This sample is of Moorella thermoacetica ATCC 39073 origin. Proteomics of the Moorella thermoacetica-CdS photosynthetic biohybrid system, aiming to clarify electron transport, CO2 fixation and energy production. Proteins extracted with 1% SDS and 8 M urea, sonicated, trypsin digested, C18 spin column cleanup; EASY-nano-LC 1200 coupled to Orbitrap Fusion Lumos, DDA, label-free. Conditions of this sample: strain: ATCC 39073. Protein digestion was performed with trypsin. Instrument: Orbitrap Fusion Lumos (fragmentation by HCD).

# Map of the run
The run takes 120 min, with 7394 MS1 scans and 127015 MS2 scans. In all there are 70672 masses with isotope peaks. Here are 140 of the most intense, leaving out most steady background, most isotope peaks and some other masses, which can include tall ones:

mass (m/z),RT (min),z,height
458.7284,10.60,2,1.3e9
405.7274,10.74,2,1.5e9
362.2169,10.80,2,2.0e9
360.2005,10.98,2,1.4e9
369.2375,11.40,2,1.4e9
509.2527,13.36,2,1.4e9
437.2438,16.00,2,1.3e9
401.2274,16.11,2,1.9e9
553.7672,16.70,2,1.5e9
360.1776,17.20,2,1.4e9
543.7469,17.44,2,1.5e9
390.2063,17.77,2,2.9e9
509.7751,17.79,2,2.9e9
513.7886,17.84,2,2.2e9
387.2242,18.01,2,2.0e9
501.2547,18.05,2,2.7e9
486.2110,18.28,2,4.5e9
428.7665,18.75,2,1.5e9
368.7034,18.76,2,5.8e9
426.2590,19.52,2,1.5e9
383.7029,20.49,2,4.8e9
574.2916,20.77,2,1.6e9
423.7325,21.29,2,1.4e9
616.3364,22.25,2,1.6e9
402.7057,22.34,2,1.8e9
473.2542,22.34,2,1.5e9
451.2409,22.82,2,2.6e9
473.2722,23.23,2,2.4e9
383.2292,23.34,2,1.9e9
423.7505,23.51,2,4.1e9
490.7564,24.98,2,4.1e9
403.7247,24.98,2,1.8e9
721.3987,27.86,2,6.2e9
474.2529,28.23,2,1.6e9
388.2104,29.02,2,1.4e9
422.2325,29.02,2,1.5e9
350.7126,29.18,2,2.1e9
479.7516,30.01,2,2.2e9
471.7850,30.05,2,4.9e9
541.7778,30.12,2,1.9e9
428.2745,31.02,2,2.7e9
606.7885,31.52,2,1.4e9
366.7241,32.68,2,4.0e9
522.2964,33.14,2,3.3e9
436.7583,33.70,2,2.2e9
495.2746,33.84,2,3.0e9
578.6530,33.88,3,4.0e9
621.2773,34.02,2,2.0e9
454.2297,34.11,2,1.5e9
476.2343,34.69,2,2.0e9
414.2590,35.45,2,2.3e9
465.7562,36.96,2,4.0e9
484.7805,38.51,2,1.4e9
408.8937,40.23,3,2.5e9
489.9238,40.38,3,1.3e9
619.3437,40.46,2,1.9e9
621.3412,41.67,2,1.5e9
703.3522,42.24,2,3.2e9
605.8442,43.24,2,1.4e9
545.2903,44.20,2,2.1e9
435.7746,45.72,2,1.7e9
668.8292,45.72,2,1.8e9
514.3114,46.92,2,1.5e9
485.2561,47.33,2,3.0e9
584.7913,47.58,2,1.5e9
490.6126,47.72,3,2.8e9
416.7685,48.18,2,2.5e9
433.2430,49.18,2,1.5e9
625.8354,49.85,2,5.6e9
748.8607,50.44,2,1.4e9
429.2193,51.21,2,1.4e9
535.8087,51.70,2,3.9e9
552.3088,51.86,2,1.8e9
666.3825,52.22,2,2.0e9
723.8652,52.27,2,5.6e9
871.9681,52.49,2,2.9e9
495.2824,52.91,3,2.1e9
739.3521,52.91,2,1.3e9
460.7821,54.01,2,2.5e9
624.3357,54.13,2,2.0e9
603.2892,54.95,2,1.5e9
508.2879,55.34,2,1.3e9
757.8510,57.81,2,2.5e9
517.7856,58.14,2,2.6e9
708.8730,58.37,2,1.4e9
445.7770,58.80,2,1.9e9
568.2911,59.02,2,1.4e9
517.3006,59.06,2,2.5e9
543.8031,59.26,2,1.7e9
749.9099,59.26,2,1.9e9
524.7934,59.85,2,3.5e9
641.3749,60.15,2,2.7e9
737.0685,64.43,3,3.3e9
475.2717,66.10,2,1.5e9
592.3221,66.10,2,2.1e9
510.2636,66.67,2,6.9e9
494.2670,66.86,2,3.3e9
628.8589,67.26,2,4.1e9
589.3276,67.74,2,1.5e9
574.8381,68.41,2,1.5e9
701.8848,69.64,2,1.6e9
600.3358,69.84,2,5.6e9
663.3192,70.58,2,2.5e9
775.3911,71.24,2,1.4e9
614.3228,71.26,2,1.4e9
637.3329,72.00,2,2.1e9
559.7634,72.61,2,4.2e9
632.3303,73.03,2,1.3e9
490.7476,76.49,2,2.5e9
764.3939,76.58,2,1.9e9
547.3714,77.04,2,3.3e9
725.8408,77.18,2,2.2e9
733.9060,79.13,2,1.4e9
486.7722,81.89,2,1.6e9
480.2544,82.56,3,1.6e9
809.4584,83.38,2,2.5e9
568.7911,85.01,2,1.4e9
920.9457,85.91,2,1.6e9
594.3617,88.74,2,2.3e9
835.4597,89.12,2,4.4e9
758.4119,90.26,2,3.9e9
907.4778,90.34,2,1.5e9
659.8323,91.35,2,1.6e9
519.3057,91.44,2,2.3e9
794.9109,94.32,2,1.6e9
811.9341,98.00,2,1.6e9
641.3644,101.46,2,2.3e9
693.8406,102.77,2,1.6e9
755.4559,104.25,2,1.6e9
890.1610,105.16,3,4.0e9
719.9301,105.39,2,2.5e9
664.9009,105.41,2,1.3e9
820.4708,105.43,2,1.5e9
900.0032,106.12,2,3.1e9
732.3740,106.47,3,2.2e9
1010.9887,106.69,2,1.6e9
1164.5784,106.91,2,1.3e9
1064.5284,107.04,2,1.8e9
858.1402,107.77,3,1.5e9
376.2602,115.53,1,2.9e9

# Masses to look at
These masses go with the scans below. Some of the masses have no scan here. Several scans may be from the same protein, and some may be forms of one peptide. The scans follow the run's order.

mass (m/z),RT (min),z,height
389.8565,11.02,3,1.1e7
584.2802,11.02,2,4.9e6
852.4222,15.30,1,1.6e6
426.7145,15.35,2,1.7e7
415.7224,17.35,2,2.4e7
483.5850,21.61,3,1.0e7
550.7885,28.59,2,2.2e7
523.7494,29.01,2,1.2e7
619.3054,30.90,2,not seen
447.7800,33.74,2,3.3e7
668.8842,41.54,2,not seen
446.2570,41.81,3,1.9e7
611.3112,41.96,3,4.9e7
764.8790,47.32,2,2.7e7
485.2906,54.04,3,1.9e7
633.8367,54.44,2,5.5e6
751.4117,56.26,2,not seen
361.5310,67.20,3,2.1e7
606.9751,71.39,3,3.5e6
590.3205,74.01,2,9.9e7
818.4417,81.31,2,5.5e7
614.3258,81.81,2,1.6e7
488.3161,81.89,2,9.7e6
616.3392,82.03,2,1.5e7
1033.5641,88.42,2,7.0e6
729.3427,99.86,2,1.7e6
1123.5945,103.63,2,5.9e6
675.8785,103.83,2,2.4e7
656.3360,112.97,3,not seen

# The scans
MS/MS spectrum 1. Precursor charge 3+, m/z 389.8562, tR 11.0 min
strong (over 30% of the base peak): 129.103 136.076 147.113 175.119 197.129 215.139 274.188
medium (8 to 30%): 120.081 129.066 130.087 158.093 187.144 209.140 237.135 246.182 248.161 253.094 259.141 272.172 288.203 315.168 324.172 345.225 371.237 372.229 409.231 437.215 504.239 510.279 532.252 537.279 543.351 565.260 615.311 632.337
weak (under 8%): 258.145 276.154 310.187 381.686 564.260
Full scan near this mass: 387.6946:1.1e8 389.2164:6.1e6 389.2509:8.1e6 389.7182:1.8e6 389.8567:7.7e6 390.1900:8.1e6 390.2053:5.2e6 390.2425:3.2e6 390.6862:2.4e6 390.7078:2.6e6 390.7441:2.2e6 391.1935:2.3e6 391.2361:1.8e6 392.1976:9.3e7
Best hit: EIYDHTHPR (prob. 0.99)
Peak assignments: y1+ = 175.119, y2+ = 272.172, y3+ = 409.231, y4+ = 510.279, y5++ = 324.172, y6++ = 381.686, y1-NH3+ = 158.093, y5-H2O++ = 315.168, a2+ = 215.139, Y immonium = 136.076

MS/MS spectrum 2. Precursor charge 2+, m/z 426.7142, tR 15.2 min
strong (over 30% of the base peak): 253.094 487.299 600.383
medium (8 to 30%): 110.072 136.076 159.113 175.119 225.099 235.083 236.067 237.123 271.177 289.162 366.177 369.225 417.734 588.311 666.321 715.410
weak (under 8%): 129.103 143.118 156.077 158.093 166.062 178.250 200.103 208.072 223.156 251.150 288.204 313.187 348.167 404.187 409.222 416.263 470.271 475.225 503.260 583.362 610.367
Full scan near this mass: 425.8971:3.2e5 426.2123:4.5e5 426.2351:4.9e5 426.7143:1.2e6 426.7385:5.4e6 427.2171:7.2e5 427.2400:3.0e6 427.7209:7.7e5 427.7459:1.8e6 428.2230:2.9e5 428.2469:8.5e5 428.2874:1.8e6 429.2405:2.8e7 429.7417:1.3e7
Best hit: SVYVDNR (prob. 0.90)
Peak assignments: y1+ = 175.119, y2+ = 289.162, y3+ = 404.187, y4+ = 503.260, y5+ = 666.321, y1-NH3+ = 158.093, a2+ = 159.113, Y immonium = 136.076
Likely interfering peptide: DHIAQLR [z=2] - b2+ = 253.094, y2+ = 288.204, b3+ = 366.177, y3+ = 416.263, y4+ = 487.299, y5+ = 600.383

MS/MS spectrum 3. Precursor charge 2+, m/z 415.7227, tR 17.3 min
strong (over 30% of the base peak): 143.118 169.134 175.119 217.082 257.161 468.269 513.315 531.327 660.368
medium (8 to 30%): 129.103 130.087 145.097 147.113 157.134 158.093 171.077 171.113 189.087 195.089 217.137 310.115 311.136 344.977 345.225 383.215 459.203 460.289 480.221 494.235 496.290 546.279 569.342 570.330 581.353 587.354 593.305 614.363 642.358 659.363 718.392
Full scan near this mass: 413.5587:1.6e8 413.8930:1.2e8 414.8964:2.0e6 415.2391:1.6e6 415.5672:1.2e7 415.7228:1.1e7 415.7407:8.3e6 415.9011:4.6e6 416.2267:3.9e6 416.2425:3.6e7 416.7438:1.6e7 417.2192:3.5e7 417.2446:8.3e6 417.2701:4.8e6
Best hit: TDTPAGLR (prob. 0.98)
Peak assignments: y1+ = 175.119, y3+ = 345.225, y5+ = 513.315, y5++ = 257.161, y6+ = 614.363, b2+ = 217.082, y1-NH3+ = 158.093, y5-NH3+ = 496.290, a2+ = 189.087
Likely interfering peptide: ALHGDVAIGHVR [z=3] - y4+ = 468.269, b5+ = 494.235, y5+ = 581.353, b6+ = 593.305

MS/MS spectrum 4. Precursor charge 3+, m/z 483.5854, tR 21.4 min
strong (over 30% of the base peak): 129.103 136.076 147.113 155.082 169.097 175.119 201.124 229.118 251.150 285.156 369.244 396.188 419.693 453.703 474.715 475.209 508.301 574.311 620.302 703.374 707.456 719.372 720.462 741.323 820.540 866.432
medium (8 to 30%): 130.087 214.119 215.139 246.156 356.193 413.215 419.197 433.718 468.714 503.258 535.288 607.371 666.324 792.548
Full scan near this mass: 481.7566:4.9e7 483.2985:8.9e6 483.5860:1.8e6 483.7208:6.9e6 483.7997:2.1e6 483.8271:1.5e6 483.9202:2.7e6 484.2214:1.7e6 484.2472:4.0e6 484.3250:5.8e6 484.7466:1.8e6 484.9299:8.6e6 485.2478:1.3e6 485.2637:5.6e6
Best hit: ATEPALFVNHHGR (prob. 0.90)
Peak assignments: y1+ = 175.119, y5+ = 620.302, y6+ = 719.372, y7+ = 866.432, y7++ = 433.718, y10++ = 574.311, b2-H2O+ = 155.082

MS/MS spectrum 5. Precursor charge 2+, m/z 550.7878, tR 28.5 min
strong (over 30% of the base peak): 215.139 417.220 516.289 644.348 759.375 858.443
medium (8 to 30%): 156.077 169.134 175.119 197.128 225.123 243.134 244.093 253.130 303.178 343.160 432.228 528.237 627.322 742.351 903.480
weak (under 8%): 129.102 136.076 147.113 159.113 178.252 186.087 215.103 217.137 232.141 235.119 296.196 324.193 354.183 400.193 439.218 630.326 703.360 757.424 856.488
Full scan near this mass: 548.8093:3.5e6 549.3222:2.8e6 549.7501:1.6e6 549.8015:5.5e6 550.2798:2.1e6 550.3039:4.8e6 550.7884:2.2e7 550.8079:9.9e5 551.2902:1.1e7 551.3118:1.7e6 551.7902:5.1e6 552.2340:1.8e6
Best hit: ELVDQVNAGR (prob. 0.99)
Peak assignments: y1+ = 175.119, y2+ = 232.141, y3+ = 303.178, y4+ = 417.220, y5+ = 516.289, y6+ = 644.348, y7+ = 759.375, y8+ = 858.443, b2+ = 243.134, y4-NH3+ = 400.193, y6-NH3+ = 627.322, y7-NH3+ = 742.351, b2-H2O+ = 225.123, b3-H2O+ = 324.193, b4-H2O+ = 439.218, a2+ = 215.139, internal NA = 186.087, internal VD = 215.103, internal DQ = 244.093, internal VDQ = 343.160

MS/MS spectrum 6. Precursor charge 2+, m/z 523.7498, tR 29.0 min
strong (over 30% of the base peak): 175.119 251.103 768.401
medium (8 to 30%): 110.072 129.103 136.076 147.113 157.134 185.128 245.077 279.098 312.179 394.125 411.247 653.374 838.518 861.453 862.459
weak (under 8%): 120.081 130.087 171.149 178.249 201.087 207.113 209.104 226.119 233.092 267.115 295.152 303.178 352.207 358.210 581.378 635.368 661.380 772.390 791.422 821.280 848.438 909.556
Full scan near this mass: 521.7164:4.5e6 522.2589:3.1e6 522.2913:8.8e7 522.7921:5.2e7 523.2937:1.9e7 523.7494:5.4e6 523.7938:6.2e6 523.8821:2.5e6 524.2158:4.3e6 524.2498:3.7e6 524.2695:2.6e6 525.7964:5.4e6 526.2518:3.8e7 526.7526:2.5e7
Best hit: DYDEIVHR (prob. 0.99)
Peak assignments: y1+ = 175.119, y2+ = 312.179, y3+ = 411.247, y5+ = 653.374, y6+ = 768.401, b2+ = 279.098, b3+ = 394.125, y2-NH3+ = 295.152, y5-H2O+ = 635.368, a2+ = 251.103, internal DE = 245.077, H immonium = 110.072, Y immonium = 136.076

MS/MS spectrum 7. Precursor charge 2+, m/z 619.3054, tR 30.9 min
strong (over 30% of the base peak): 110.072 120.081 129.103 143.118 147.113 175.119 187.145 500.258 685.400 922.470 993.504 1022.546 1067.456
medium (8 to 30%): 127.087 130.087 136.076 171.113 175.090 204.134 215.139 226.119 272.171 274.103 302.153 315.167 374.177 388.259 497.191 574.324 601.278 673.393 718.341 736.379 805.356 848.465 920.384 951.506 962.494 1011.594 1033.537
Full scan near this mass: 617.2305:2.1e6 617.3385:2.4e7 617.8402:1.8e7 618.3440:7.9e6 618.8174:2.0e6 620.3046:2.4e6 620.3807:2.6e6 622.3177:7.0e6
Best hit: GM(+15.99)ANYPAAAISR (prob. 0.90)
Peak assignments: y1+ = 175.119, y7+ = 685.400, y8+ = 848.465, y10+ = 1033.537, Y immonium = 136.076

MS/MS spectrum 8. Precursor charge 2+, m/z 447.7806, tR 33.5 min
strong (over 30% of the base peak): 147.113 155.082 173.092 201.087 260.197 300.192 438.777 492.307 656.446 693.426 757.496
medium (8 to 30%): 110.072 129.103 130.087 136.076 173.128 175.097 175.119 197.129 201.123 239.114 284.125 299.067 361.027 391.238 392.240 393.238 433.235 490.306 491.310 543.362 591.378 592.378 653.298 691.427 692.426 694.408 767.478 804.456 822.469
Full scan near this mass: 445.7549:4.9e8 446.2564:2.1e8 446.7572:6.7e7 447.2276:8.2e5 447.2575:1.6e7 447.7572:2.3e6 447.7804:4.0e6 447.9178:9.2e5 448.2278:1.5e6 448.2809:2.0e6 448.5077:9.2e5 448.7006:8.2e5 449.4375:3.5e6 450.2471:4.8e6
Best hit: HTLAALLR (prob. 0.99)
Peak assignments: y1+ = 175.119, y5+ = 543.362, y6+ = 656.446, y7+ = 757.496, b2+ = 239.114, prec-H2O++ = 438.777, H immonium = 110.072

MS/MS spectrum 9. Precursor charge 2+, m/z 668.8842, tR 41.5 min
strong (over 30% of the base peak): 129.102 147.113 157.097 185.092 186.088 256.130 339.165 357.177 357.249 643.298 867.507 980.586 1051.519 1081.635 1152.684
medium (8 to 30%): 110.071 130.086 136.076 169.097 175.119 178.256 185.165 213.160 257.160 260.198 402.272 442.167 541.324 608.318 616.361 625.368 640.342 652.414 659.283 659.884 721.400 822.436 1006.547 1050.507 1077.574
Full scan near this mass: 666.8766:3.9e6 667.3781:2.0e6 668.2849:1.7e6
Best hit: SPATISQHLAALK (prob. 0.99)
Peak assignments: y1+ = 147.113, y2+ = 260.198, y4+ = 402.272, y6+ = 652.414, y8+ = 867.507, y9+ = 980.586, y10+ = 1081.635, y10++ = 541.324, y11+ = 1152.684, y12++ = 625.368, b2+ = 185.092, b3+ = 256.130, b4+ = 357.177, b10+ = 1006.547, b11+ = 1077.574, y1-H2O+ = 129.102, y1-NH3+ = 130.086, y12-H2O++ = 616.361, b4-H2O+ = 339.165, a2+ = 157.097, prec-H2O++ = 659.884, internal PA = 169.097, H immonium = 110.071

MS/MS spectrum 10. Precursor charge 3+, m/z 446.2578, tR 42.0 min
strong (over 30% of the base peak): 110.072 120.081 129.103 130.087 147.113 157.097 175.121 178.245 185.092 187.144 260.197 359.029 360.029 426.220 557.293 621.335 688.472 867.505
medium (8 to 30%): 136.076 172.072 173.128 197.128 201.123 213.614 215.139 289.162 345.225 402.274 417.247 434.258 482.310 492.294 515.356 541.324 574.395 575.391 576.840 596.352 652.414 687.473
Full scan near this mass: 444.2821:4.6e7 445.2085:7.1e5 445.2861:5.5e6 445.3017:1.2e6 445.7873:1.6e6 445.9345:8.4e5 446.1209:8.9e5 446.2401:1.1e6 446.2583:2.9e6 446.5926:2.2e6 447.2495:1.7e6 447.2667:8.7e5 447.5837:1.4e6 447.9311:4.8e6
Same neutral mass as scan 9, in a different charge state. The peaks in common include that scan's b2+, y1+, y2+, y4+, y6+, y8+ and y10++.
Best hit: SPATISQHLAALK (prob. 0.99)
Peak assignments: y1+ = 147.113, y2+ = 260.197, y4+ = 402.274, y5+ = 515.356, y6+ = 652.414, y8+ = 867.505, y8++ = 434.258, y10++ = 541.324, y11++ = 576.840, y12+++ = 417.247, b2+ = 185.092, b6+ = 557.293, y1-H2O+ = 129.103, y1-NH3+ = 130.087, a2+ = 157.097, H immonium = 110.072

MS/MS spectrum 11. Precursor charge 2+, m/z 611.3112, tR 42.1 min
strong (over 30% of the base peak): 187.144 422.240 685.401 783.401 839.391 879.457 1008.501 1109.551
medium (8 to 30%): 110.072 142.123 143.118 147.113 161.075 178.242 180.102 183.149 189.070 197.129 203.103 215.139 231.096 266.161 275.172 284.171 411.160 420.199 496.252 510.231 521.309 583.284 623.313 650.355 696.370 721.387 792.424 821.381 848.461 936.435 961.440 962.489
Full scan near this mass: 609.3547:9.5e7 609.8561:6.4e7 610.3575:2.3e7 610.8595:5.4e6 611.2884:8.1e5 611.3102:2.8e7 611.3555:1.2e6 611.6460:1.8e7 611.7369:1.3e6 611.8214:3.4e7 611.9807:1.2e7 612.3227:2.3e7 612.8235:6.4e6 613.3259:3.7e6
Best hit: GMANYPAAAISR (prob. 0.90)
Peak assignments: y7+ = 685.401, y8+ = 848.461, y9+ = 962.489, b2+ = 189.070, a2+ = 161.075
Likely interfering peptide: SEHGVITDPISLSPDHK [z=3] - y1+ = 147.113, y2+ = 284.171, b4+ = 411.160, y4+ = 496.252, b5+ = 510.231, y5+ = 583.284, b6+ = 623.313, y6+ = 696.370, y7+ = 783.401, b8+ = 839.391

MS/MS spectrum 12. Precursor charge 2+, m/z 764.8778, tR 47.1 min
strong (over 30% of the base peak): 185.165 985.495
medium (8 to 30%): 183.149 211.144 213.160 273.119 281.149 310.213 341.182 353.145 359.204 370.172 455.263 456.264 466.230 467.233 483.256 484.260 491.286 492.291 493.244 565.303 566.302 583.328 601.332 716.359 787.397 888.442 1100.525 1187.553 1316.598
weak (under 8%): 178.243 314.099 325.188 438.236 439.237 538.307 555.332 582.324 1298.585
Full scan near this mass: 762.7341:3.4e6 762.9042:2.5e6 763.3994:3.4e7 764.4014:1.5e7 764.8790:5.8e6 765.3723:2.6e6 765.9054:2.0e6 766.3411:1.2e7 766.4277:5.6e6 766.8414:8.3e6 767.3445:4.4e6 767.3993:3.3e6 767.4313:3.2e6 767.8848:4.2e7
Best hit: LVESDPTADLESPR (prob. 0.99)
Peak assignments: y3+ = 359.204, y5+ = 601.332, y6+ = 716.359, y7+ = 787.397, y8+ = 888.442, y9+ = 985.495, y10+ = 1100.525, y11+ = 1187.553, y12+ = 1316.598, b2+ = 213.160, y12-H2O+ = 1298.585, a2+ = 185.165

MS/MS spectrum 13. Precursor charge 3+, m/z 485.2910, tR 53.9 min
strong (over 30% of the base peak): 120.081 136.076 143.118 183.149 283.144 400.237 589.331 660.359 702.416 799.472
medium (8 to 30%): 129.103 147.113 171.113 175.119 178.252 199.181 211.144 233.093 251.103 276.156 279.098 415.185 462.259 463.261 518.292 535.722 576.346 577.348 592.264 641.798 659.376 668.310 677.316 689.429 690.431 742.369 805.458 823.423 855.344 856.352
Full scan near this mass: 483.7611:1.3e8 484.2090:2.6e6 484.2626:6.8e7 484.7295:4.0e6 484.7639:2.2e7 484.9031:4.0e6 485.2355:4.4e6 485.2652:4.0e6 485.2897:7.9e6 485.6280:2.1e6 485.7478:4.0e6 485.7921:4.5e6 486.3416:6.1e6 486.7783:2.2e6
Best hit: no reliable match

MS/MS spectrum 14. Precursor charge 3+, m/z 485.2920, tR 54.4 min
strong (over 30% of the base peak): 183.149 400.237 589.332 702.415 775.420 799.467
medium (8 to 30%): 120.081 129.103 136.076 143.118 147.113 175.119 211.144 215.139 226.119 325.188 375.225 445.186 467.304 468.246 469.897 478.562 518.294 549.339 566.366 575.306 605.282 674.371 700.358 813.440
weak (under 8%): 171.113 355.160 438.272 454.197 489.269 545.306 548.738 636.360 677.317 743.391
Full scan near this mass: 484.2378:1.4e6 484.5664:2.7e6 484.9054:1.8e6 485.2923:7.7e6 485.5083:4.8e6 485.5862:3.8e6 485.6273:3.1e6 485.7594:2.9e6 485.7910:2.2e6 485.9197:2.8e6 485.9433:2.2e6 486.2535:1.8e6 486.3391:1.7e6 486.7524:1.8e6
Best hit: KLPQVLTVAEVEK (prob. 0.99)
Peak assignments: y1+ = 147.113, y3+ = 375.225, y5+ = 575.306, y6+ = 674.371, y7+ = 775.420, b4+ = 467.304, b5+ = 566.366, y1-H2O+ = 129.103, b5-NH3+ = 549.339

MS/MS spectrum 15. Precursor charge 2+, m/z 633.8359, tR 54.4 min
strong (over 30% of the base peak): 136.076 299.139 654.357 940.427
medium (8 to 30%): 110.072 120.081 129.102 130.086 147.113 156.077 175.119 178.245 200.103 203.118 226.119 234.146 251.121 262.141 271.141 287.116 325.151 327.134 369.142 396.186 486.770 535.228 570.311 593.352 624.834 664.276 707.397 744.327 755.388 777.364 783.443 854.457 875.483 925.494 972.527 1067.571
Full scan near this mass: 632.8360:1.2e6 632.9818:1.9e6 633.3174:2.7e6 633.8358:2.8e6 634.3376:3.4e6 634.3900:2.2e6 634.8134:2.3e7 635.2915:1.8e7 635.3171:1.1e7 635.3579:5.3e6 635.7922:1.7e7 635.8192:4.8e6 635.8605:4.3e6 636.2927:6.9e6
Best hit: QAAAAVGQGLLMH (prob. 0.99)
Peak assignments: y1+ = 156.077, y2+ = 287.116, y5+ = 570.311, y7+ = 755.388, y8+ = 854.457, y9+ = 925.494, y11+ = 1067.571, b2+ = 200.103, b3+ = 271.141, b4-NH3+ = 325.151, b5-NH3+ = 396.186, prec-H2O++ = 624.834, H immonium = 110.072

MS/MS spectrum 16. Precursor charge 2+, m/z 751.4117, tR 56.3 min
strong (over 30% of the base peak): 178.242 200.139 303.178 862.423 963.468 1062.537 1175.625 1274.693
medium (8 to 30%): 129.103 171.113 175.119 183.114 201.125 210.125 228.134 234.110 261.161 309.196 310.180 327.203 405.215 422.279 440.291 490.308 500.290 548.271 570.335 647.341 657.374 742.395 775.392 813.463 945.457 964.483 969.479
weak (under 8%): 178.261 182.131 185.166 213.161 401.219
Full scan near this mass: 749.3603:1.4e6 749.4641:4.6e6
Best hit: QVVLVTSGAVGAGMGR (prob. 0.99)
Peak assignments: y1+ = 175.119, y6+ = 548.271, y7+ = 647.341, y9+ = 775.392, y10+ = 862.423, y11+ = 963.468, y12+ = 1062.537, y13+ = 1175.625, y14+ = 1274.693, b2+ = 228.134, b3+ = 327.203, b4+ = 440.291, y11-H2O+ = 945.457, b2-H2O+ = 210.125, b3-H2O+ = 309.196, b3-NH3+ = 310.180, b4-H2O+ = 422.279, a2+ = 200.139, internal AV = 171.113, internal VT-H2O = 183.114, internal VL-CO = 185.166, internal VT = 201.125, internal VL = 213.161

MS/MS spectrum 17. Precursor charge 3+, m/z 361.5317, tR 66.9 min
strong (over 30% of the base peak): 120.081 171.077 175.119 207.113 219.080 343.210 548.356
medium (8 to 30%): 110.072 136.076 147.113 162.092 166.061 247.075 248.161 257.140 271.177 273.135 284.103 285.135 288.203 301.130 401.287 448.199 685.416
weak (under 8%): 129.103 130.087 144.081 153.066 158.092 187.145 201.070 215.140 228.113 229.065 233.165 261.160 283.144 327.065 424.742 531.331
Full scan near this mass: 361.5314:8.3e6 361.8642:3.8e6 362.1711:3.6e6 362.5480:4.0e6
Best hit: SFYHFLLR (prob. 0.99)
Peak assignments: y1+ = 175.119, y2+ = 288.203, y3+ = 401.287, y4+ = 548.356, y5+ = 685.416, y5++ = 343.210, y6++ = 424.742, y1-NH3+ = 158.092, y2-NH3+ = 271.177, y4-NH3+ = 531.331, a2+ = 207.113, internal FL-CO = 233.165, internal HF-CO = 257.140, internal FL = 261.160, internal YH-CO = 273.135, internal HF = 285.135, internal YH = 301.130, internal FYH = 448.199, H immonium = 110.072, F immonium = 120.081, Y immonium = 136.076

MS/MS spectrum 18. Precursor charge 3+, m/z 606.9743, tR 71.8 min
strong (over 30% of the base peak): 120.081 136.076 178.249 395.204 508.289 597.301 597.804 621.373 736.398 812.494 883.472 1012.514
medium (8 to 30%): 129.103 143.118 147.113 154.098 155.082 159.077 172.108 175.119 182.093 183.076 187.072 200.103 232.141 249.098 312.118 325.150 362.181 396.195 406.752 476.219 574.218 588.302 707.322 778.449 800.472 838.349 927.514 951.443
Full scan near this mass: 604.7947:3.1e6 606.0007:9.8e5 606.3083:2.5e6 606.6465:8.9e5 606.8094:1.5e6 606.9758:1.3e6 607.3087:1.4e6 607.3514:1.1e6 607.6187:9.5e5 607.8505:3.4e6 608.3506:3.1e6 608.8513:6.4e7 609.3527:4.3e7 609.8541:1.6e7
Best hit: QAAAAVGQGLLMHMYEK at M+1 (prob. 0.90)
Peak assignments: y1+ = 147.113, y5+ = 707.322, y6+ = 838.349, y7+ = 951.443, y7++ = 476.219, b2+ = 200.103, y1-H2O+ = 129.103, b2-H2O+ = 182.093, b2-NH3+ = 183.076, b4-NH3+ = 325.150, b5-H2O+ = 395.204, b5-NH3+ = 396.195, a2+ = 172.108, Y immonium = 136.076

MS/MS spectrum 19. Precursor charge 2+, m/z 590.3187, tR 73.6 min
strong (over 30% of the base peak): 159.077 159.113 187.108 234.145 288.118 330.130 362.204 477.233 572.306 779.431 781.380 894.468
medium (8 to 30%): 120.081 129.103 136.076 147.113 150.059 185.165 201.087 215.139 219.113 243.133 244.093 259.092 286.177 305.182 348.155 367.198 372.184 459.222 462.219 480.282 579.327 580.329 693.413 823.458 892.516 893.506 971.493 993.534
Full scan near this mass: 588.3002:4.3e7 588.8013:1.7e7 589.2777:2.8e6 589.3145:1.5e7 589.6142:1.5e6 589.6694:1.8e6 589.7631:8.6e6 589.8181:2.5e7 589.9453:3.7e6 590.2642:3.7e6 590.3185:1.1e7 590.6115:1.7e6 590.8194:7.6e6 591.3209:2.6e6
Best hit: TGEIGEILGYK (prob. 0.99)
Peak assignments: y1+ = 147.113, y3+ = 367.198, y4+ = 480.282, y7+ = 779.431, y8+ = 892.516, b2+ = 159.077, b3+ = 288.118, y1-H2O+ = 129.103, Y immonium = 136.076

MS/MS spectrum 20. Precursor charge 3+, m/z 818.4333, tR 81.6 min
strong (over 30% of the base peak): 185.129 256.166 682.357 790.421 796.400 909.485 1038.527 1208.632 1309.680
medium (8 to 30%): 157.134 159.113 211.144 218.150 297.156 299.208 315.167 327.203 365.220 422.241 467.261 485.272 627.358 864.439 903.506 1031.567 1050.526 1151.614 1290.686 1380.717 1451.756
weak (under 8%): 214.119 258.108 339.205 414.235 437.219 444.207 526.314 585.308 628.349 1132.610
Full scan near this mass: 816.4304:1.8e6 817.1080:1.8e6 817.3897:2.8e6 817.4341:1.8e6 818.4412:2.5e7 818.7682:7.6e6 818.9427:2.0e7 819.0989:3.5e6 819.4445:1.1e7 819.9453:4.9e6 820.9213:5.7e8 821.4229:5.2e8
Best hit: SVQELLGHADIGTTQIYTHLTR (prob. 0.90)
Peak assignments: y4+ = 526.314, y5+ = 627.358, y6+ = 790.421, y7+ = 903.506, y8+ = 1031.567, y9+ = 1132.610, y11+ = 1290.686, b3+ = 315.167, b4+ = 444.207, b10+ = 1050.526, b3-H2O+ = 297.156, a2+ = 159.113
Likely interfering peptide: IAAATGIELNPYGFAK [z=2] - b2+ = 185.129, y2+ = 218.150, b3+ = 256.166, b4+ = 327.203, y3+ = 365.220, y4+ = 422.241, b6+ = 485.272, y5+ = 585.308, y6+ = 682.357, y7+ = 796.400, y8+ = 909.485, y9+ = 1038.527, y10+ = 1151.614, y11+ = 1208.632, y12+ = 1309.680, y13+ = 1380.717, y14+ = 1451.756

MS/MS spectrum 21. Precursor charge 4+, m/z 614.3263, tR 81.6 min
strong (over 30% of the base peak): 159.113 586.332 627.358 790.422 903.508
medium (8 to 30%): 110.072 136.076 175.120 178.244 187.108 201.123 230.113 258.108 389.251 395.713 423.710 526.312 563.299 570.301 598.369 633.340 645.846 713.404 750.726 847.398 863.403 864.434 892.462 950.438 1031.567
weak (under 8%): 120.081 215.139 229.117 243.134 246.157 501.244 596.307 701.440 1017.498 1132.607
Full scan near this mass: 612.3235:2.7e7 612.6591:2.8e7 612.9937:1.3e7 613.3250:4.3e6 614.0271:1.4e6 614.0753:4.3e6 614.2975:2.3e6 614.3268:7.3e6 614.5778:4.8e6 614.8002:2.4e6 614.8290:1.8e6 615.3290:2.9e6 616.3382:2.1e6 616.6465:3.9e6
Best hit: SVQELLGHADIGTTQIYTHLTR at M+1 (prob. 0.99)
Peak assignments: y1+ = 175.120, y3+ = 389.251, y4+ = 526.312, y5+ = 627.358, y6+ = 790.422, y6++ = 395.713, y7+ = 903.508, y8+ = 1031.567, y9+ = 1132.607, y11++ = 645.846, y16++ = 892.462, b2+ = 187.108, a2+ = 159.113, internal DI-CO = 201.123, internal LT = 215.139, internal DI = 229.117, internal TQ = 230.113, internal EL = 243.134, internal QE = 258.108, H immonium = 110.072, Y immonium = 136.076

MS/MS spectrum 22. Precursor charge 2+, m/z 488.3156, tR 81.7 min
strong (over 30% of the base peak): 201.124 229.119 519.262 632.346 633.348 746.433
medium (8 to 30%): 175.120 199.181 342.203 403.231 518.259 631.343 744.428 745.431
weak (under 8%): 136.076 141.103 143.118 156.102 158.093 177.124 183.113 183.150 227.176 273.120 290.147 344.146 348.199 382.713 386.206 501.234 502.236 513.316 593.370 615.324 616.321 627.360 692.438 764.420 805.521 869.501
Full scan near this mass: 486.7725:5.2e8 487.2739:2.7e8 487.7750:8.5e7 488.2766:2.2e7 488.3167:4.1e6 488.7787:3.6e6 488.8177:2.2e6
Best hit: GLLVAYLVK (prob. 0.90)
Peak assignments: y5+ = 593.370, y6+ = 692.438, y7+ = 805.521, a2+ = 143.118, Y immonium = 136.076
Likely interfering peptide: DLLLDIDR [z=2] - y1+ = 175.120, b2+ = 229.119, y2+ = 290.147, b3+ = 342.203, y3+ = 403.231, y4+ = 518.259, y5+ = 631.343, y6+ = 744.428

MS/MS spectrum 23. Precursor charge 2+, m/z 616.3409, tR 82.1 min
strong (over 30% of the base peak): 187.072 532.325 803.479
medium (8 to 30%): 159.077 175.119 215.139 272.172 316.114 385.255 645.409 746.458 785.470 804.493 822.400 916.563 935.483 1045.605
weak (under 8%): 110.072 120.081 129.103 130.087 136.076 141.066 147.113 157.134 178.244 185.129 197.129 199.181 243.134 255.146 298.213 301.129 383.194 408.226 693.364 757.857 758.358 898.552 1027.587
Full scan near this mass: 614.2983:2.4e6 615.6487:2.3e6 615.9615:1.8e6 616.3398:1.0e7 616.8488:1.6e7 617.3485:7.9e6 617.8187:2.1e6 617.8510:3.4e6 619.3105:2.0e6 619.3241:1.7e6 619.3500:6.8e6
Best hit: GEEIGTIFLPR (prob. 0.99)
Peak assignments: y1+ = 175.119, y2+ = 272.172, y3+ = 385.255, y4+ = 532.325, y5+ = 645.409, y6+ = 746.458, y7+ = 803.479, y8+ = 916.563, y9+ = 1045.605, b2+ = 187.072, b3+ = 316.114, y2-NH3+ = 255.146, y7-H2O+ = 785.470, y8-H2O+ = 898.552, y9-H2O+ = 1027.587, a2+ = 159.077, internal TI-H2O = 197.129, internal TI = 215.139, internal EI = 243.134, F immonium = 120.081
Likely interfering peptide: LALLEADVNFK [z=2] - y1+ = 147.113, b2+ = 185.129, b3+ = 298.213, y3+ = 408.226, y7+ = 822.400, y8+ = 935.483

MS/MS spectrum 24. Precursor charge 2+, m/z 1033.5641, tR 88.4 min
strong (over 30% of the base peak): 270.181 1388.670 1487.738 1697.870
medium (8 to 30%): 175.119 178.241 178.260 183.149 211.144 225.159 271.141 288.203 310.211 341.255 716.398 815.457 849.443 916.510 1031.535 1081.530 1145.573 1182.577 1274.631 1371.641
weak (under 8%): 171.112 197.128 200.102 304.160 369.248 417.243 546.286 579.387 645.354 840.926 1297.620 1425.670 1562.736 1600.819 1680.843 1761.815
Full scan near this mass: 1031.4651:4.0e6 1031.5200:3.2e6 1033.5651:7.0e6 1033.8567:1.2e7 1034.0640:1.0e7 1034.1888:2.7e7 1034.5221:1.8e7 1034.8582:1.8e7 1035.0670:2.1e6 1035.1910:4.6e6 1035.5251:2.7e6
Best hit: LGVVPIVNENDTVAVEEIR (prob. 0.99)
Peak assignments: y1+ = 175.119, y2+ = 288.203, y3+ = 417.243, y4+ = 546.286, y5+ = 645.354, y6+ = 716.398, y7+ = 815.457, y8+ = 916.510, y9+ = 1031.535, y10+ = 1145.573, y11+ = 1274.631, y12+ = 1388.670, y13+ = 1487.738, y14+ = 1600.819, y15+ = 1697.870, y15++ = 849.443, b2+ = 171.112, b3+ = 270.181, b4+ = 369.248, b6+ = 579.387, y12-NH3+ = 1371.641, y15-NH3+ = 1680.843, y15-NH3++ = 840.926, a4+ = 341.255, internal PI-CO = 183.149, internal VP = 197.128, internal PI = 211.144, internal VPI = 310.211
Likely interfering peptide: QAALSLLDAGADVIAQHQDTPGPQQAAQER [z=3] - b2+ = 200.102, b3+ = 271.141, y2+ = 304.160, y12+ = 1297.620, y13+ = 1425.670, y14+ = 1562.736, y16+ = 1761.815

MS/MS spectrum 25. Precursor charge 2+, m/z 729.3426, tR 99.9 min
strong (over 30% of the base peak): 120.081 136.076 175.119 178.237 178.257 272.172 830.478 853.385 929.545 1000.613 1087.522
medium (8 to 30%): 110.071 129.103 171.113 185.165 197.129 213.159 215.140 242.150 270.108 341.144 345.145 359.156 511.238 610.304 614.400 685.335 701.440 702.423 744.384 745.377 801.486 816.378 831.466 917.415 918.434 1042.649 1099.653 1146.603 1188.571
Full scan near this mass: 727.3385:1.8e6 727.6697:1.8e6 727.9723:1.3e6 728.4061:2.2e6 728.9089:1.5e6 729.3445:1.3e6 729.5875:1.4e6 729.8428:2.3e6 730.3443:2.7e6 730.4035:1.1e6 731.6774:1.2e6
Best hit: MHELVDQFLYY (prob. 0.60)
Peak assignments: y2+ = 345.145, b4+ = 511.238, b5+ = 610.304, b7+ = 853.385, H immonium = 110.071, F immonium = 120.081, Y immonium = 136.076

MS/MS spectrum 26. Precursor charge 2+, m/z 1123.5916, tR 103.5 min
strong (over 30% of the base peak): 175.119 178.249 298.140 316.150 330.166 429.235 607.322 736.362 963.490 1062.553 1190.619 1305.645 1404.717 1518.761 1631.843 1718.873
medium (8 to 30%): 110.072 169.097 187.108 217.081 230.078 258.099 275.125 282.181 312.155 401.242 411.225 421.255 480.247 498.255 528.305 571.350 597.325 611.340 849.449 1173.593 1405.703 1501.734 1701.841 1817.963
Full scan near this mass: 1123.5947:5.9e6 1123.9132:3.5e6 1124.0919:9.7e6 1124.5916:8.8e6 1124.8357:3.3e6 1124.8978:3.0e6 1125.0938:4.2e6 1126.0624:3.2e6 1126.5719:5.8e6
Best hit: VSELVSLNVDQVNLEGEFVR (prob. 0.99)
Peak assignments: y1+ = 175.119, y3+ = 421.255, y5+ = 607.322, y6+ = 736.362, y7+ = 849.449, y8+ = 963.490, y9+ = 1062.553, y10+ = 1190.619, y11+ = 1305.645, y12+ = 1404.717, y13+ = 1518.761, y14+ = 1631.843, y15+ = 1718.873, b2+ = 187.108, b3+ = 316.150, b4+ = 429.235, b5+ = 528.305, y10-NH3+ = 1173.593, y13-NH3+ = 1501.734, y15-NH3+ = 1701.841, b2-H2O+ = 169.097, b3-H2O+ = 298.140, b4-H2O+ = 411.225, b6-H2O+ = 597.325, a4+ = 401.242, internal SE = 217.081, internal SEL-H2O = 312.155, internal SEL = 330.166

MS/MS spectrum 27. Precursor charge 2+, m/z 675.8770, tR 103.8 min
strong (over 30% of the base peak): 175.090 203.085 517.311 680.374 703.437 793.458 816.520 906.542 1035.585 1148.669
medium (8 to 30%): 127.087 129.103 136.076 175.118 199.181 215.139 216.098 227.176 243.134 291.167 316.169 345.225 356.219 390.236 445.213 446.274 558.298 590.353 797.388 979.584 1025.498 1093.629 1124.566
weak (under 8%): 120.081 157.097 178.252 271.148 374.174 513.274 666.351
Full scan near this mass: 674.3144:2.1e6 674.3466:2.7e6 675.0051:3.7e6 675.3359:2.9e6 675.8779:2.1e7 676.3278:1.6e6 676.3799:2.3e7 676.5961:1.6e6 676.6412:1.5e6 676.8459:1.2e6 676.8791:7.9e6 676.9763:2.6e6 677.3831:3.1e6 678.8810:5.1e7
Best hit: AMLELLYATGLR (prob. 0.99)
Peak assignments: y1+ = 175.118, y3+ = 345.225, y4+ = 446.274, y5+ = 517.311, y6+ = 680.374, y7+ = 793.458, y8+ = 906.542, y9+ = 1035.585, y10+ = 1148.669, b2+ = 203.085, b3+ = 316.169, b4+ = 445.213, b5+ = 558.298, a2+ = 175.090, internal LE-CO = 215.139, internal LE = 243.134, internal LEL = 356.219, internal MLE = 374.174, Y immonium = 136.076
Likely interfering peptide: LIVDLMYEGGIK [z=2] - b2+ = 227.176, y6+ = 666.351, y7+ = 797.388, y9+ = 1025.498, y10+ = 1124.566

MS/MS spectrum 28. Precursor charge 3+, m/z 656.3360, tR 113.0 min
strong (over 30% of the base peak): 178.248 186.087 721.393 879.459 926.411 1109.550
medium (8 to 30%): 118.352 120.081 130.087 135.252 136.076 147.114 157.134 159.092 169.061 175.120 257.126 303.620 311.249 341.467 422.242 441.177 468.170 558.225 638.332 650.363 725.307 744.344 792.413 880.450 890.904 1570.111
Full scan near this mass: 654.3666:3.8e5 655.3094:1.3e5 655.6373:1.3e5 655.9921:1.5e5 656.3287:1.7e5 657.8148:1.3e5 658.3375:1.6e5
Best hit: not identified

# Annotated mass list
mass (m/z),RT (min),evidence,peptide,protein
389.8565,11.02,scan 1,EIYDHTHPR,xerD
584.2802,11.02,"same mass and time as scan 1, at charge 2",EIYDHTHPR,xerD
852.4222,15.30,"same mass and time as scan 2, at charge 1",SVYVDNR,-
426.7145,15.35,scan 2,SVYVDNR,-
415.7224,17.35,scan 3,TDTPAGLR,xerD
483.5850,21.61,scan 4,ATEPALFVNHHGR,xerD
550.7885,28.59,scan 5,ELVDQVNAGR,proB
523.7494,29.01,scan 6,DYDEIVHR,proB
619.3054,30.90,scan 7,GM(+15.99)ANYPAAAISR,proB
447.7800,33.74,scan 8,HTLAALLR,proB
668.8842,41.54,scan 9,SPATISQHLAALK,xerD
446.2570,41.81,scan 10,SPATISQHLAALK,xerD
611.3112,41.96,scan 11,GMANYPAAAISR,proB
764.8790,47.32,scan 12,LVESDPTADLESPR,xerD
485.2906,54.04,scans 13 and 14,KLPQVLTVAEVEK,xerD
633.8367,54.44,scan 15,QAAAAVGQGLLMH,proB
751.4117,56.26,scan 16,QVVLVTSGAVGAGMGR,proB
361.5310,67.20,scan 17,SFYHFLLR,xerD
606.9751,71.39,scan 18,QAAAAVGQGLLMHMYEK at M+1,proB
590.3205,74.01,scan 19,TGEIGEILGYK,proB
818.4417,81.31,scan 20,SVQELLGHADIGTTQIYTHLTR,xerD
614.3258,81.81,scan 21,SVQELLGHADIGTTQIYTHLTR at M+1,xerD
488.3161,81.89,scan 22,GLLVAYLVK,xerD
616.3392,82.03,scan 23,GEEIGTIFLPR,proB
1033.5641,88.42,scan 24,LGVVPIVNENDTVAVEEIR,proB
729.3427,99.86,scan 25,MHELVDQFLYY (uncertain),"xerD, if the peptide is right"
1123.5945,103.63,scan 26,VSELVSLNVDQVNLEGEFVR,xerD
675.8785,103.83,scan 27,AMLELLYATGLR,xerD
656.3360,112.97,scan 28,not assigned,-

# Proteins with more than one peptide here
- Scans 1, 3, 4, 9, 10, 12, 14, 17, 20, 21, 22, 26 and 27: 11 peptides of Tyrosine recombinase XerD (xerD, Q2RIC9). These scans cover residues 51-59, 66-86, 89-102, 106-118, 125-132, 135-166, 202-214, 260-281 and 286-294 of its 295 residues. Scan 25 may belong here too.
- Scans 5, 6, 7, 8, 11, 15, 16, 18, 19, 23 and 24: 10 peptides of Glutamate 5-kinase (proB, Q2RKZ7). These scans cover residues 43-68, 82-98, 128-154, 257-267, 336-347 and 353-371 of its 378 residues.